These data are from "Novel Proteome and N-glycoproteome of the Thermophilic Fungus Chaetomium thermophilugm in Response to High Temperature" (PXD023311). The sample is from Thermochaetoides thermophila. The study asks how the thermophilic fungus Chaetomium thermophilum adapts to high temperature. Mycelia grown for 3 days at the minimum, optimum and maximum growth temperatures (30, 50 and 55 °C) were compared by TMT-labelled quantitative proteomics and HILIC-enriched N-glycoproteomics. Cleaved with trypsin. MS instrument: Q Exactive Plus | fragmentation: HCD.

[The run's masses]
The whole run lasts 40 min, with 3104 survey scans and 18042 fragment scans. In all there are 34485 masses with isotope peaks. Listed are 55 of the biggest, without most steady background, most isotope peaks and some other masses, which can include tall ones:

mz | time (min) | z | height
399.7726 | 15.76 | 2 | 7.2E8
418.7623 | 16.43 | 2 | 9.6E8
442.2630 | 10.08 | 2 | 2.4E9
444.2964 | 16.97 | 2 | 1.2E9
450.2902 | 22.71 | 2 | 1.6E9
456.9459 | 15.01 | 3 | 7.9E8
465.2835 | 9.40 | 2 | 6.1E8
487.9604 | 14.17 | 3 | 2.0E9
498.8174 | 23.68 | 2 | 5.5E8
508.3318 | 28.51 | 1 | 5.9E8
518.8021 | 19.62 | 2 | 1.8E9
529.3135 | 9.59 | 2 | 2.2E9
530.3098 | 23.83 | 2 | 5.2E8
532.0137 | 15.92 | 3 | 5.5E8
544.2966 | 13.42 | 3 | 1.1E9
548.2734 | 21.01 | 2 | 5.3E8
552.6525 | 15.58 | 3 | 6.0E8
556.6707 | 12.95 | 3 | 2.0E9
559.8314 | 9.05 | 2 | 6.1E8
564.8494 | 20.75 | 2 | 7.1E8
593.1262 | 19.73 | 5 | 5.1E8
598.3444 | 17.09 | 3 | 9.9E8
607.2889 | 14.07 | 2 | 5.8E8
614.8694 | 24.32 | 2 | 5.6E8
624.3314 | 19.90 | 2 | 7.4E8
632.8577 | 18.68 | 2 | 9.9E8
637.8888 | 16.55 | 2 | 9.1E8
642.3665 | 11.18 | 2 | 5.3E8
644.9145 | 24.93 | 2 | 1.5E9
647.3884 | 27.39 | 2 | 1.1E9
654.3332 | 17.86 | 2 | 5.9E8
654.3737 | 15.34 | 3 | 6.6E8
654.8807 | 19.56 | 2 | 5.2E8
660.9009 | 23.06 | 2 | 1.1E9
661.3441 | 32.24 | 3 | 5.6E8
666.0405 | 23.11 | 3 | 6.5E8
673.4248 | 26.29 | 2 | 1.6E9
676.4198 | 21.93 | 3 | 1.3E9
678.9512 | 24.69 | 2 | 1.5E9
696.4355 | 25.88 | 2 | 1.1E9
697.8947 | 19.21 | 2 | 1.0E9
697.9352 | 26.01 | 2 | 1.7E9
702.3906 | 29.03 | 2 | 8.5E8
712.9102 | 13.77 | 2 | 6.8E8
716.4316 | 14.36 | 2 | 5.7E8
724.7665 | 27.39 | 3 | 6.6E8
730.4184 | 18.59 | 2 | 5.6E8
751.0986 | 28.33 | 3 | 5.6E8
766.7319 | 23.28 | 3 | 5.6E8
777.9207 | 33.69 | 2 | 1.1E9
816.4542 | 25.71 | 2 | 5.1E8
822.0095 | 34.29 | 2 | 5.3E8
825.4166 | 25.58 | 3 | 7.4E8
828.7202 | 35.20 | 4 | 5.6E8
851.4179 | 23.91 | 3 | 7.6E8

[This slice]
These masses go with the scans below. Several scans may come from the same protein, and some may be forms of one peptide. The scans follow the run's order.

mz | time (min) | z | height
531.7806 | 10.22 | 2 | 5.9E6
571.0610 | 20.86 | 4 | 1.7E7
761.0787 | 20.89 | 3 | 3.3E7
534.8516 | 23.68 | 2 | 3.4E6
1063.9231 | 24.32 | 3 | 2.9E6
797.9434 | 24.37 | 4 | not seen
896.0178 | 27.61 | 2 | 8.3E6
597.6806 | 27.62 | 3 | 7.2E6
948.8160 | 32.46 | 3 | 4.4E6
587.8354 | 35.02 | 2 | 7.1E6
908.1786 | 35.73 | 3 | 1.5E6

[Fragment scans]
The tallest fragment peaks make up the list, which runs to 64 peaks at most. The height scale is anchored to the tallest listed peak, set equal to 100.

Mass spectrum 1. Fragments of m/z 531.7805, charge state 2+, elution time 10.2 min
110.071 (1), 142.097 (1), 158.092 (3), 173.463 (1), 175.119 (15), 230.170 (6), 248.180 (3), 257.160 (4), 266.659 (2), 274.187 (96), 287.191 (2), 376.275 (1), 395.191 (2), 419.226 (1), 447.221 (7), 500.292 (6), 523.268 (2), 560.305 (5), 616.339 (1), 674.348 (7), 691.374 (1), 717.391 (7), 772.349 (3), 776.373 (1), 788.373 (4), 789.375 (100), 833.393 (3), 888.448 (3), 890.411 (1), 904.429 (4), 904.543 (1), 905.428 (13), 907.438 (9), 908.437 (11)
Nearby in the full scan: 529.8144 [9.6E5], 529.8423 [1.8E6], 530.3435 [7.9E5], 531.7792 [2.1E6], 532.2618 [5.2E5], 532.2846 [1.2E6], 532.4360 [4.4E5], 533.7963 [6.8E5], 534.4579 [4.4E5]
Assignment: (tmt)-GC(cam)INDVR - secure, 99%
Source protein: Peptidase C14 caspase domain-containing protein (CTHT_0048660, G0SB27, Chaetomium thermophilum)
Ion assignments: 789.375 is b5 | 274.187 is y2 | 175.119 is y1 | 447.221 is b2 | 674.348 is b4 | 230.170 is intact tag | 560.305 is b3 | 257.160 is y2-NH3 | 158.092 is y1-NH3 | 772.349 is b5-NH3 | 888.448 is b6 | 523.268 is precursor-NH3 2+ | 287.191 is b1 | 419.226 is a2 | 616.339 is y5 | 776.373 is y6

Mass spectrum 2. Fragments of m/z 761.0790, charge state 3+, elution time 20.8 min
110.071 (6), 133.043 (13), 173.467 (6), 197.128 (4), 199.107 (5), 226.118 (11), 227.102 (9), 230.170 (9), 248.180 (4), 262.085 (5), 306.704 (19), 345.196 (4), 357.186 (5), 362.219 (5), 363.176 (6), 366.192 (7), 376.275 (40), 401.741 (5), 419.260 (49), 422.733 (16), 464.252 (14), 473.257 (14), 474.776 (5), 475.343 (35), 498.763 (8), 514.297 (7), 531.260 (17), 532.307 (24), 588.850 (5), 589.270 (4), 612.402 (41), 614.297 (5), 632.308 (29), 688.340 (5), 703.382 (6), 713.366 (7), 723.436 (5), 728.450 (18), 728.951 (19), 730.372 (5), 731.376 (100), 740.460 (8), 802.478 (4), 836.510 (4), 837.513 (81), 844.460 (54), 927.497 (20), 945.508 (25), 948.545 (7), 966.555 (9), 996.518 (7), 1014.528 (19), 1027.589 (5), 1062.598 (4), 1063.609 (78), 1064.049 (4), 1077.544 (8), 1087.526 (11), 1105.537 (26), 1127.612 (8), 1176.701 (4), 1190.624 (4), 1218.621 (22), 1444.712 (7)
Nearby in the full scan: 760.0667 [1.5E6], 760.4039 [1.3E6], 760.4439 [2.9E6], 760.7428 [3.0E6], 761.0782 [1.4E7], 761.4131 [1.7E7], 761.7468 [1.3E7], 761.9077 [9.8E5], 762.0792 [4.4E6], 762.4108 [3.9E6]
Assignment: (tmt)-DADTVITC(cam)LPEPQHVK(tmt) - secure, 99%
Source protein: 3-hydroxyisobutyrate dehydrogenase (CTHT_0036890, G0S7M8, Chaetomium thermophilum)
Ion assignments: 731.376 is b5 | 837.513 is y5 | 1063.609 is y7 | 844.460 is b6 | 419.260 is y5 2+ | 612.402 is y3 | 376.275 is y1 | 475.343 is y2 | 632.308 is b4 | 1105.537 is b8 | 945.508 is b7 | 532.307 is y7 2+ | 1218.621 is b9 | 927.497 is b7-H2O | 306.704 is y3 2+ | 531.260 is b3 | 133.043 is immonium C(cam) | 1087.526 is b8-H2O | 226.118 is internal PQ | 230.170 is intact tag | 227.102 is internal PE | 966.555 is y6 | 1077.544 is a8 | 740.460 is y4 | 948.545 is y6-H2O | 713.366 is b5-H2O | 1444.712 is b11 | 363.176 is internal PQH | 110.071 is immonium H | 703.382 is a5 | 723.436 is y4-NH3 | 614.297 is b4-H2O | 688.340 is internal PEPQHV | 588.850 is y8 2+ | 474.776 is y6-H2O 2+ | 199.107 is internal PE-CO | 362.219 is y4-NH3 2+ | 262.085 is internal TC(cam) | 1176.701 is y8 | 1190.624 is a9 | 345.196 is b1 | 589.270 is internal PEPQH

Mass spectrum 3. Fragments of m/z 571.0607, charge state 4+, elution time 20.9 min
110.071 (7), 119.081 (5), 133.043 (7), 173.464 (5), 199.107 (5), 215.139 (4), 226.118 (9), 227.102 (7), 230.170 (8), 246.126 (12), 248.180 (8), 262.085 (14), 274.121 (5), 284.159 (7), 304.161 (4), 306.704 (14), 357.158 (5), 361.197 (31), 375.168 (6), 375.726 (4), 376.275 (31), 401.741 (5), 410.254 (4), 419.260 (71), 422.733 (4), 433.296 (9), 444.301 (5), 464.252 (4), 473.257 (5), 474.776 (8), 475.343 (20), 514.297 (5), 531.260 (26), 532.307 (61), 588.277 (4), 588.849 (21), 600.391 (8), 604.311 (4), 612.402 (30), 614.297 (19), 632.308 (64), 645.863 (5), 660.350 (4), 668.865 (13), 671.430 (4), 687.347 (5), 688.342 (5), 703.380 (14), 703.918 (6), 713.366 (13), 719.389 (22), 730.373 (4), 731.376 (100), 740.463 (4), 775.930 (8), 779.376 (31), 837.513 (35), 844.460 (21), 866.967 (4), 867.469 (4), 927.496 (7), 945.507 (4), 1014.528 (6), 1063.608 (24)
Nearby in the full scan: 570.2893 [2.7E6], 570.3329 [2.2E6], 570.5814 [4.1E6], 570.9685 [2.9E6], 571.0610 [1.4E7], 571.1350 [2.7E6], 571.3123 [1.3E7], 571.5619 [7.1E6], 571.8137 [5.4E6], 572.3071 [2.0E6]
Same neutral mass as scan 2, at another charge and at about the same time. Recurring here: scan 2's y3, y3 2+, y4, y5, y5 2+, y7, y7 2+ and y8 2+.
Assignment: (tmt)-DADTVITC(cam)LPEPQHVK(tmt) - secure, 99%
Source protein: 3-hydroxyisobutyrate dehydrogenase (CTHT_0036890, G0S7M8, Chaetomium thermophilum)
Ion assignments: 731.376 is b5 | 419.260 is y5 2+ | 632.308 is b4 | 532.307 is y7 2+ | 837.513 is y5 | 376.275 is y1 | 612.402 is y3 | 531.260 is b3 | 1063.608 is y7 | 719.389 is y10 2+ | 588.849 is y8 2+ | 844.460 is b6 | 475.343 is y2 | 614.297 is b4-H2O | 262.085 is internal TC(cam) | 306.704 is y3 2+ | 703.380 is a5 | 668.865 is y9 2+ | 713.366 is b5-H2O | 246.126 is internal C(cam)L-CO | 226.118 is internal PQ | 474.776 is y6-H2O 2+ | 230.170 is intact tag | 775.930 is y11 2+ | 110.071 is immonium H | 227.102 is internal PE | 927.496 is b7-H2O | 133.043 is immonium C(cam) | 375.168 is internal ITC(cam) | 688.342 is internal PEPQHV | 199.107 is internal PE-CO | 357.158 is internal ITC(cam)-H2O | 274.121 is internal C(cam)L | 867.469 is y13-NH3 2+ | 215.139 is internal IT | 660.350 is y9-NH3 2+ | 604.311 is a4 | 740.463 is y4 | 945.507 is b7

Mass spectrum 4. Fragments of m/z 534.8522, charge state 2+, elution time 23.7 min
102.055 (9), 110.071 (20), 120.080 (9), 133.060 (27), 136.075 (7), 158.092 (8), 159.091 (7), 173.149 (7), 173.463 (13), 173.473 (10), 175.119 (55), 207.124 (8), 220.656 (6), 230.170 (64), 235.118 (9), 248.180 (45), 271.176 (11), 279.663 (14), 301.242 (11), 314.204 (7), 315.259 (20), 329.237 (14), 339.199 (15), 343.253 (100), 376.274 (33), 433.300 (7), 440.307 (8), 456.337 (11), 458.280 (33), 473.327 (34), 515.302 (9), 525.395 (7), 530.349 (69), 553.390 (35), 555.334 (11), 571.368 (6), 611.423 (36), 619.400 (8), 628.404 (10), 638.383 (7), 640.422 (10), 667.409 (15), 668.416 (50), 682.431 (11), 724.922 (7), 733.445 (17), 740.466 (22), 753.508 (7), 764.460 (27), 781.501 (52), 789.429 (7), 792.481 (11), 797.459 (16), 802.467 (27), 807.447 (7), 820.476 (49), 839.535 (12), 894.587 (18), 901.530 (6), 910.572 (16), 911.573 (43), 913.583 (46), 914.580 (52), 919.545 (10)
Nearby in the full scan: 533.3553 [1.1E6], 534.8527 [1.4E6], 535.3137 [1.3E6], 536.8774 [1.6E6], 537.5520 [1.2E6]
Assignment: (tmt)-VEPILLR - secure, 98%
Source protein: 3-hydroxyisobutyrate dehydrogenase (CTHT_0036890, G0S7M8, Chaetomium thermophilum)
Ion assignments: 230.170 is intact tag | 175.119 is y1 | 781.501 is b5 | 668.416 is b4 | 611.423 is y5 | 458.280 is b2 | 740.466 is y6 | 894.587 is b6 | 329.237 is b1 | 555.334 is b3 | 301.242 is a1 | 271.176 is y2-NH3 | 640.422 is a4 | 102.055 is immonium E | 158.092 is y1-NH3 | 753.508 is a5

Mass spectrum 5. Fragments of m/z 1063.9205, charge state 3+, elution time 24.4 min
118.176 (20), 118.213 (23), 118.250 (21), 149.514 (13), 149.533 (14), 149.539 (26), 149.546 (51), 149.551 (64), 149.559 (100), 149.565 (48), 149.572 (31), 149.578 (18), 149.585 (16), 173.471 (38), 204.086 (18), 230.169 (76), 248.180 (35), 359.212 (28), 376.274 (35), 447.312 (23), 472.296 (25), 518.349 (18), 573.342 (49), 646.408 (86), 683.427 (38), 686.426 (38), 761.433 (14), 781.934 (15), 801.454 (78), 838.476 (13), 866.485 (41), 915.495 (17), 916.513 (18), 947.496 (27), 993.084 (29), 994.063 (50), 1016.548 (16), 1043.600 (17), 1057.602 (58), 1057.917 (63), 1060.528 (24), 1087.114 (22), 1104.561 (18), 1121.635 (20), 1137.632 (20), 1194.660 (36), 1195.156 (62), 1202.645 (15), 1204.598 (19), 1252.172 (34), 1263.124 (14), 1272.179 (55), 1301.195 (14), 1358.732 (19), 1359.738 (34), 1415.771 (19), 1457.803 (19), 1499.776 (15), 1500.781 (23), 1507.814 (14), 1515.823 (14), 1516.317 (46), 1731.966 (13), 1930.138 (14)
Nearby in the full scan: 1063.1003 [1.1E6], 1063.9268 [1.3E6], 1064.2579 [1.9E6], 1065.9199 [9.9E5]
Assignment: (tmt)-ELTIDNTSVGVVGIK(tmt)EQGEDGAAAK(tmt) with an M+1 precursor - secure, 99%
Source protein: Proteasome subunit alpha type (CTHT_0028210, G0S7I0, Chaetomium thermophilum)
Ion assignments: 646.408 is y5 | 801.454 is b5 | 230.169 is intact tag | 1057.917 is precursor-NH3 3+ | 1195.156 is y20 2+ isotope | 1057.602 is b16 2+ | 1272.179 is b20 2+ | 994.063 is y16 2+ | 573.342 is b3 | 866.485 is y13 2+ | 686.426 is b4 | 1194.660 is y20 2+ | 376.274 is y1 | 1359.738 is b11 isotope | 1252.172 is y21 2+ | 993.084 is b15 2+ | 359.212 is b1 | 947.496 is y8 | 472.296 is b2 | 447.312 is y2 | 1087.114 is y18 2+ | 1121.635 is b17 2+ | 1137.632 is y19 2+ | 1415.771 is y24 2+ | 1457.803 is b12 | 1358.732 is b11 | 1204.598 is y10 | 518.349 is y3 | 1043.600 is y17 2+ | 915.495 is b6 | 1016.548 is b7 | 1202.645 is b9 | 761.433 is y6 | 1731.966 is y13

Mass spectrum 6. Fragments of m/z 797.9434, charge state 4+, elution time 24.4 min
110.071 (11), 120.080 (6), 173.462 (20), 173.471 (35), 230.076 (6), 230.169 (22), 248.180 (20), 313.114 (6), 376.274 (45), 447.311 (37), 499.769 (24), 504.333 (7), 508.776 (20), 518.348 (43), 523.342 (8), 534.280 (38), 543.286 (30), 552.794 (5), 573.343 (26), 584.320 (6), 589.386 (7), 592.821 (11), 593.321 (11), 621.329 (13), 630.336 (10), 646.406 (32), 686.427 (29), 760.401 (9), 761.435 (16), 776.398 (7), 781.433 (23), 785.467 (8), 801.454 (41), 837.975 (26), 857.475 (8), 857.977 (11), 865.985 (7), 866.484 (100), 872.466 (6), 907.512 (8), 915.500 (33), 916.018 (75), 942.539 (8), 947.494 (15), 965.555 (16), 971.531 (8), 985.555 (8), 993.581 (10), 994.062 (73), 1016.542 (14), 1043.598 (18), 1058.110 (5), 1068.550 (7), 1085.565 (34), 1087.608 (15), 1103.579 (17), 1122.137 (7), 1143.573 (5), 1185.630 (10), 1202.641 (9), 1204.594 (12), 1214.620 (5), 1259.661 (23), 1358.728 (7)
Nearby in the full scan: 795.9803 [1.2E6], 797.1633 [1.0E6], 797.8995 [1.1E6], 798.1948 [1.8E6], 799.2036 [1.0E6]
Assignment: (tmt)-ELTIDNTSVGVVGIK(tmt)EQGEDGAAAK(tmt) - secure, 99%
Source protein: Proteasome subunit alpha type (CTHT_0028210, G0S7I0, Chaetomium thermophilum)
Ion assignments: 866.484 is y13 2+ | 916.018 is y14 2+ | 994.062 is y16 2+ | 376.274 is y1 | 518.348 is y3 | 801.454 is b5 | 447.311 is y2 | 1085.565 is b8-H2O | 915.500 is b6 | 646.406 is y5 | 686.427 is b4 | 837.975 is y12 2+ | 573.343 is b3 | 781.433 is y11 2+ | 1259.661 is b10 | 230.169 is intact tag | 1043.598 is y17 2+ | 1103.579 is b8 | 761.435 is y6 | 965.555 is y15 2+ | 947.494 is y8 | 1016.542 is b7 | 1204.594 is y10 | 857.977 is y13-NH3 2+ | 1185.630 is b9-NH3 | 1202.641 is b9 | 985.555 is y16-NH3 2+ | 857.475 is y13-H2O 2+ | 907.512 is y14-NH3 2+ | 589.386 is y4 | 1358.728 is b11 | 872.466 is y7-H2O | 230.076 is internal DN

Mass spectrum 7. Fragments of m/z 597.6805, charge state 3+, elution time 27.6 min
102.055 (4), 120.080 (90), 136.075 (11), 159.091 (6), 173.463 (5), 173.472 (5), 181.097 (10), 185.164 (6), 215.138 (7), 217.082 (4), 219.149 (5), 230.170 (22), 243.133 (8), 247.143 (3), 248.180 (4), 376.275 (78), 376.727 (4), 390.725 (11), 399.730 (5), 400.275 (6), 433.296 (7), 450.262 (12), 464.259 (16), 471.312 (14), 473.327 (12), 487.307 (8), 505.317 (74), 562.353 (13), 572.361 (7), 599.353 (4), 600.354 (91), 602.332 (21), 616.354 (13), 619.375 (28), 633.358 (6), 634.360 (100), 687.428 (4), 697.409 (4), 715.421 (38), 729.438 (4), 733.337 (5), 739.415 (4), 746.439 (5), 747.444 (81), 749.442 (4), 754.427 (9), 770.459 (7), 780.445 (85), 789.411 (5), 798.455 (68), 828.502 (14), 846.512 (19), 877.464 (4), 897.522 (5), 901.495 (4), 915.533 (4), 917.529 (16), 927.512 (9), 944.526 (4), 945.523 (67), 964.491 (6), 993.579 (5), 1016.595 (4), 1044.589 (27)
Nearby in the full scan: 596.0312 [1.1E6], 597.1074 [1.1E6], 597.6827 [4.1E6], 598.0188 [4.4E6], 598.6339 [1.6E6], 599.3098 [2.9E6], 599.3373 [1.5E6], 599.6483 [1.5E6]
Assignment: (tmt)-GIAEPTFVLEEK(tmt) - secure, 99%
Source protein: Uncharacterized protein (CTHT_0071080, G0SFJ7, Chaetomium thermophilum)
Ion assignments: 634.360 is y3 | 600.354 is b4 | 120.080 is immonium F | 780.445 is b6-H2O | 747.444 is y4 | 376.275 is y1 | 505.317 is y2 | 798.455 is b6 | 945.523 is b7 | 1044.589 is b8 | 230.170 is intact tag | 846.512 is y5 | 917.529 is a7 | 828.502 is y5-H2O | 471.312 is b3 | 616.354 is y3-H2O | 927.512 is b7-H2O | 243.133 is internal LE | 487.307 is y2-H2O | 215.138 is internal LE-CO | 770.459 is a6 | 572.361 is a4 | 400.275 is b2 | 993.579 is y6 | 219.149 is internal FV-CO | 102.055 is immonium E | 697.409 is b5 | 729.438 is y4-H2O | 1016.595 is a8 | 247.143 is internal FV

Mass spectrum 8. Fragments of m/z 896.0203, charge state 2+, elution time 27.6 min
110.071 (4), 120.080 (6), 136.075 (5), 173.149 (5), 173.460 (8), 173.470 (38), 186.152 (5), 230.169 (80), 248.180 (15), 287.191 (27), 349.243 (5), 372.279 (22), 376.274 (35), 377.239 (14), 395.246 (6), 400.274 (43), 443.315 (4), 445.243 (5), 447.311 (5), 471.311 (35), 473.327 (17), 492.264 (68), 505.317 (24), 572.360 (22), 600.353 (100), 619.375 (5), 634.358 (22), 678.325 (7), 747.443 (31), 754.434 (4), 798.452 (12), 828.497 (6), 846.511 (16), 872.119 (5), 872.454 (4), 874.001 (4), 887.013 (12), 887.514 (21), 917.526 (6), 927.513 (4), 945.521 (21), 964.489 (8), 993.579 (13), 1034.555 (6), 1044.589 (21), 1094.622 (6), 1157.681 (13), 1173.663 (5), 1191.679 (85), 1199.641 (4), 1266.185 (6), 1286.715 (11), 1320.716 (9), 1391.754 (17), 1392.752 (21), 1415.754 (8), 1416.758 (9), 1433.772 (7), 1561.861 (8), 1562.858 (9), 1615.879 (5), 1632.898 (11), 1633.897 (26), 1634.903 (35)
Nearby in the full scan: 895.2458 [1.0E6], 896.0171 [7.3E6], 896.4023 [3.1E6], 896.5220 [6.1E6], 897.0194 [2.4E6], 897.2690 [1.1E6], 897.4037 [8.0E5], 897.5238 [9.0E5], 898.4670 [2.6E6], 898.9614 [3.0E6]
The same neutral mass as scan 7, in a different charge state and at about the same time. The peaks in common include that scan's b7, b8, y1, y2, y3, y4, y5 and y6.
Assignment: (tmt)-GIAEPTFVLEEK(tmt) - secure, 99%
Source protein: Uncharacterized protein (CTHT_0071080, G0SFJ7, Chaetomium thermophilum)
Ion assignments: 600.353 is b4 | 1191.679 is y8 | 230.169 is intact tag | 400.274 is b2 | 376.274 is y1 | 471.311 is b3 | 747.443 is y4 | 287.191 is b1 | 505.317 is y2 | 572.360 is a4 | 634.358 is y3 | 372.279 is a2 | 1392.752 is y10 isotope | 1044.589 is b8 | 887.514 is precursor-H2O 2+ isotope | 945.521 is b7 | 1391.754 is y10 | 846.511 is y5 | 993.579 is y6 | 1157.681 is b9 | 798.452 is b6 | 887.013 is precursor-H2O 2+ | 1286.715 is b10 | 1416.758 is b11 isotope | 1320.716 is y9 | 1415.754 is b11 | 120.080 is immonium F | 1094.622 is y7 | 828.497 is y5-H2O | 917.526 is a7 | 1173.663 is y8-H2O | 445.243 is internal PTFV | 443.315 is a3 | 927.513 is b7-H2O

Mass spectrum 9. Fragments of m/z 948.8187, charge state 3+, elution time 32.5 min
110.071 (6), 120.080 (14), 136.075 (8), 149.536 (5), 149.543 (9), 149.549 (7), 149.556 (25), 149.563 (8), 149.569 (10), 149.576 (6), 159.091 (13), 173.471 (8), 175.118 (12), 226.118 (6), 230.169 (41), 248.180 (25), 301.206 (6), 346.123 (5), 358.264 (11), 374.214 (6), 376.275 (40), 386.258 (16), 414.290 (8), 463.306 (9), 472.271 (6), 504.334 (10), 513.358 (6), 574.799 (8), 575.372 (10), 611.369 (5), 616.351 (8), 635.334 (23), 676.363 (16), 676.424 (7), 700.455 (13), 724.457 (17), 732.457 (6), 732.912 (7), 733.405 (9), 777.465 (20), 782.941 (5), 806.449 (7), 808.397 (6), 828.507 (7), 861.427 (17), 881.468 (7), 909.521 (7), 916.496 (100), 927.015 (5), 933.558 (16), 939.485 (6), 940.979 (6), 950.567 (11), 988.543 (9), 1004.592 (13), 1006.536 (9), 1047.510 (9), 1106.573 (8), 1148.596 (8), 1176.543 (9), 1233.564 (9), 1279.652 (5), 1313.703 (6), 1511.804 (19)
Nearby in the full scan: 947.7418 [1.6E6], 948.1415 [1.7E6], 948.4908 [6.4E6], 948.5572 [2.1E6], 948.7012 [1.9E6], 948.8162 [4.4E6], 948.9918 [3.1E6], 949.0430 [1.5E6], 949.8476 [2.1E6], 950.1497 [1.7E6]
Assignment: (tmt)-NQYPEWEGFTEDIAGVTTAQK(tmt) with an M+2 precursor - secure, 99%
Source protein: Cytokinesis protein sepa-like protein (CTHT_0028150, G0S7H4, Chaetomium thermophilum)
Ion assignments: 230.169 is intact tag | 376.275 is y1 | 635.334 is b3 | 777.465 is y5 | 861.427 is b5 | 933.558 is y7 | 120.080 is immonium F | 1004.592 is y8 | 159.091 is immonium W | 358.264 is y1-H2O | 575.372 is y3 | 504.334 is y2 | 1176.543 is b7 | 1047.510 is b6 | 1233.564 is b8 | 136.075 is immonium Y | 676.424 is y4 | 472.271 is b2 | 346.123 is internal TED

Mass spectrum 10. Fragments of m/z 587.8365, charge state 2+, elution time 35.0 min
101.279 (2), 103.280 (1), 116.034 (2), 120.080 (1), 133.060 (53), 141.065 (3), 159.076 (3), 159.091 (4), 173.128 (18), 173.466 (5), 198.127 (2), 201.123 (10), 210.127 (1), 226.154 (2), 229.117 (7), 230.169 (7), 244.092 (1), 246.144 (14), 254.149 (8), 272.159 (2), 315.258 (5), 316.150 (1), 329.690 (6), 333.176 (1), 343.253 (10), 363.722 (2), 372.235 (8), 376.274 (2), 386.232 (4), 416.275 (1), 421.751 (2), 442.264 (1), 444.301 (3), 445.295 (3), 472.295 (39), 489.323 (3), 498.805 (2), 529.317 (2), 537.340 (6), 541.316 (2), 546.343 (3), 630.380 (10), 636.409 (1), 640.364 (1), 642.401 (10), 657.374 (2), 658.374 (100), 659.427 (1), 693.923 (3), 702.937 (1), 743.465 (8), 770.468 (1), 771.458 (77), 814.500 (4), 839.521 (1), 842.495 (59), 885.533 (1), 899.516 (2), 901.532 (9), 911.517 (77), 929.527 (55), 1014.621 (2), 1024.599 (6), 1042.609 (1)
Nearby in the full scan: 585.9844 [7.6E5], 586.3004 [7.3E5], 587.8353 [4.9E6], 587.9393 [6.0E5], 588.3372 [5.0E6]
Assignment: (tmt)-IEWLASLN - secure, 99%
Source protein: Pyruvate kinase (CTHT_0017880, G0S2N6, Chaetomium thermophilum)
Ion assignments: 658.374 is b3 | 911.517 is b6-H2O | 771.458 is b4 | 842.495 is b5 | 929.527 is b6 | 133.060 is y1 | 472.295 is b2 | 173.128 is internal SL-CO | 246.144 is y2 | 343.253 is b1 | 201.123 is internal SL | 630.380 is a3 | 901.532 is a6 | 743.465 is a4 | 254.149 is internal LAS-H2O | 229.117 is y2-NH3 | 230.169 is intact tag | 1024.599 is b7-H2O | 315.258 is a1 | 814.500 is a5 | 159.091 is immonium W | 444.301 is a2 | 141.065 is internal AS-H2O | 159.076 is internal AS | 1014.621 is a7 | 272.159 is internal LAS | 116.034 is y1-NH3 | 640.364 is b3-H2O | 1042.609 is b7 | 316.150 is y3-NH3 | 333.176 is y3

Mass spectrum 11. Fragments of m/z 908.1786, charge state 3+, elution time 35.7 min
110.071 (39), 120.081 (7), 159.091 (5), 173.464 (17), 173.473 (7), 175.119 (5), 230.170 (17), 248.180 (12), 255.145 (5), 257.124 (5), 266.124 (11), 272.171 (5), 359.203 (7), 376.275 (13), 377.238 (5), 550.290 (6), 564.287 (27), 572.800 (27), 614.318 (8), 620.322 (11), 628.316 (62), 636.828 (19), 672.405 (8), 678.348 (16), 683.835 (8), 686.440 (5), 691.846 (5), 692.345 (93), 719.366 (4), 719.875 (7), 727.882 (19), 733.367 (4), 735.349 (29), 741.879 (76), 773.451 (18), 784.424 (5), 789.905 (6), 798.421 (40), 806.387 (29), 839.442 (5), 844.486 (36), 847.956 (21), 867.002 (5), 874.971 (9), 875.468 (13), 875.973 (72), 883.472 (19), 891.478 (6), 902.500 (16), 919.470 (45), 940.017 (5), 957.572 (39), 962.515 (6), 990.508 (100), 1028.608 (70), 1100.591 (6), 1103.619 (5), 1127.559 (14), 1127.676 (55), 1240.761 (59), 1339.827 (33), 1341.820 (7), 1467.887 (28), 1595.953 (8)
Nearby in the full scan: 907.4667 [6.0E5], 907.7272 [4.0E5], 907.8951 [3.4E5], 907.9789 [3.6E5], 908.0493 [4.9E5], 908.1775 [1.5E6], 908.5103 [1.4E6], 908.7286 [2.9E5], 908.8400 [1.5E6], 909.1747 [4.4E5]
Assignment: (tmt)-FGADDALAHQQVLVALATSLISPR - probable, 90%
Source protein: Cytokinesis protein sepa-like protein (CTHT_0028150, G0S7H4, Chaetomium thermophilum)
Ion assignments: 990.508 is b8 | 692.345 is b11 2+ | 741.879 is b12 2+ | 1028.608 is y10 | 628.316 is b10 2+ | 1240.761 is y12 | 1127.676 is y11 | 919.470 is b7 | 798.421 is b13 2+ | 110.071 is immonium H | 957.572 is y9 | 844.486 is y8 | 1339.827 is y13 | 806.387 is b6 | 735.349 is b5 | 1467.887 is y14 | 564.287 is b9 2+ | 847.956 is b14 2+ | 883.472 is b15 2+ | 773.451 is y7 | 230.170 is intact tag | 902.500 is precursor-NH3 3+ | 1127.559 is b9 | 620.322 is b4 | 266.124 is internal HQ | 672.405 is y6 | 683.835 is b11-NH3 2+ | 1595.953 is y15 | 359.203 is y3 | 120.081 is immonium F | 891.478 is a7 | 789.905 is b13-NH3 2+ | 962.515 is a8 | 272.171 is y2 | 175.119 is y1 | 257.124 is internal QQ | 940.017 is b16 2+ | 255.145 is y2-NH3 | 377.238 is b1 | 839.442 is b14-NH3 2+ | 867.002 is y16 2+ | 733.367 is b12-NH3 2+

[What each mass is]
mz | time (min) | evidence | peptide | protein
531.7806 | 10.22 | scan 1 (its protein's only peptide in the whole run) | (tmt)-GC(cam)INDVR | Peptidase C14 caspase domain-containing protein (G0SB27) (rests on one peptide)
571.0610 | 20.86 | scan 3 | (tmt)-DADTVITC(cam)LPEPQHVK(tmt) | 3-hydroxyisobutyrate dehydrogenase (G0S7M8)
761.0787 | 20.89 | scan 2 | (tmt)-DADTVITC(cam)LPEPQHVK(tmt) | 3-hydroxyisobutyrate dehydrogenase (G0S7M8)
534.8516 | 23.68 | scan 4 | (tmt)-VEPILLR | 3-hydroxyisobutyrate dehydrogenase (G0S7M8)
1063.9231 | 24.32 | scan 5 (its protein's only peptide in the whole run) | (tmt)-ELTIDNTSVGVVGIK(tmt)EQGEDGAAAK(tmt) with an M+1 precursor | Proteasome subunit alpha type (G0S7I0) (rests on one peptide)
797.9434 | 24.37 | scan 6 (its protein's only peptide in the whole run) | (tmt)-ELTIDNTSVGVVGIK(tmt)EQGEDGAAAK(tmt) | Proteasome subunit alpha type (G0S7I0) (rests on one peptide)
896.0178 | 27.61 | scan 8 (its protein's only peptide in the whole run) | (tmt)-GIAEPTFVLEEK(tmt) | Uncharacterized protein (G0SFJ7) (rests on one peptide)
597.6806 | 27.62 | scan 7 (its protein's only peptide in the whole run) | (tmt)-GIAEPTFVLEEK(tmt) | Uncharacterized protein (G0SFJ7) (rests on one peptide)
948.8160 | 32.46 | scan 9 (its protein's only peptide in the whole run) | (tmt)-NQYPEWEGFTEDIAGVTTAQK(tmt) with an M+2 precursor | Cytokinesis protein sepa-like protein (G0S7H4) (rests on one peptide)
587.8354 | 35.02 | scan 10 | (tmt)-IEWLASLN | Pyruvate kinase (G0S2N6)
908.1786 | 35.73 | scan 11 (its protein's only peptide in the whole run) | (tmt)-FGADDALAHQQVLVALATSLISPR | Cytokinesis protein sepa-like protein (G0S7H4) (rests on one peptide)

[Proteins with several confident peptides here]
- Scans 2, 3 and 4: 2 peptides of 3-hydroxyisobutyrate dehydrogenase (CTHT_0036890, G0S7M8, Chaetomium thermophilum). These scans cover residues 93-108 and 188-194 of its 338 residues.
- Scans 9 and 11: 2 peptides of Cytokinesis protein sepa-like protein (CTHT_0028150, G0S7H4, Chaetomium thermophilum). These scans cover residues 415-438 and 1408-1428 of its 1865 residues.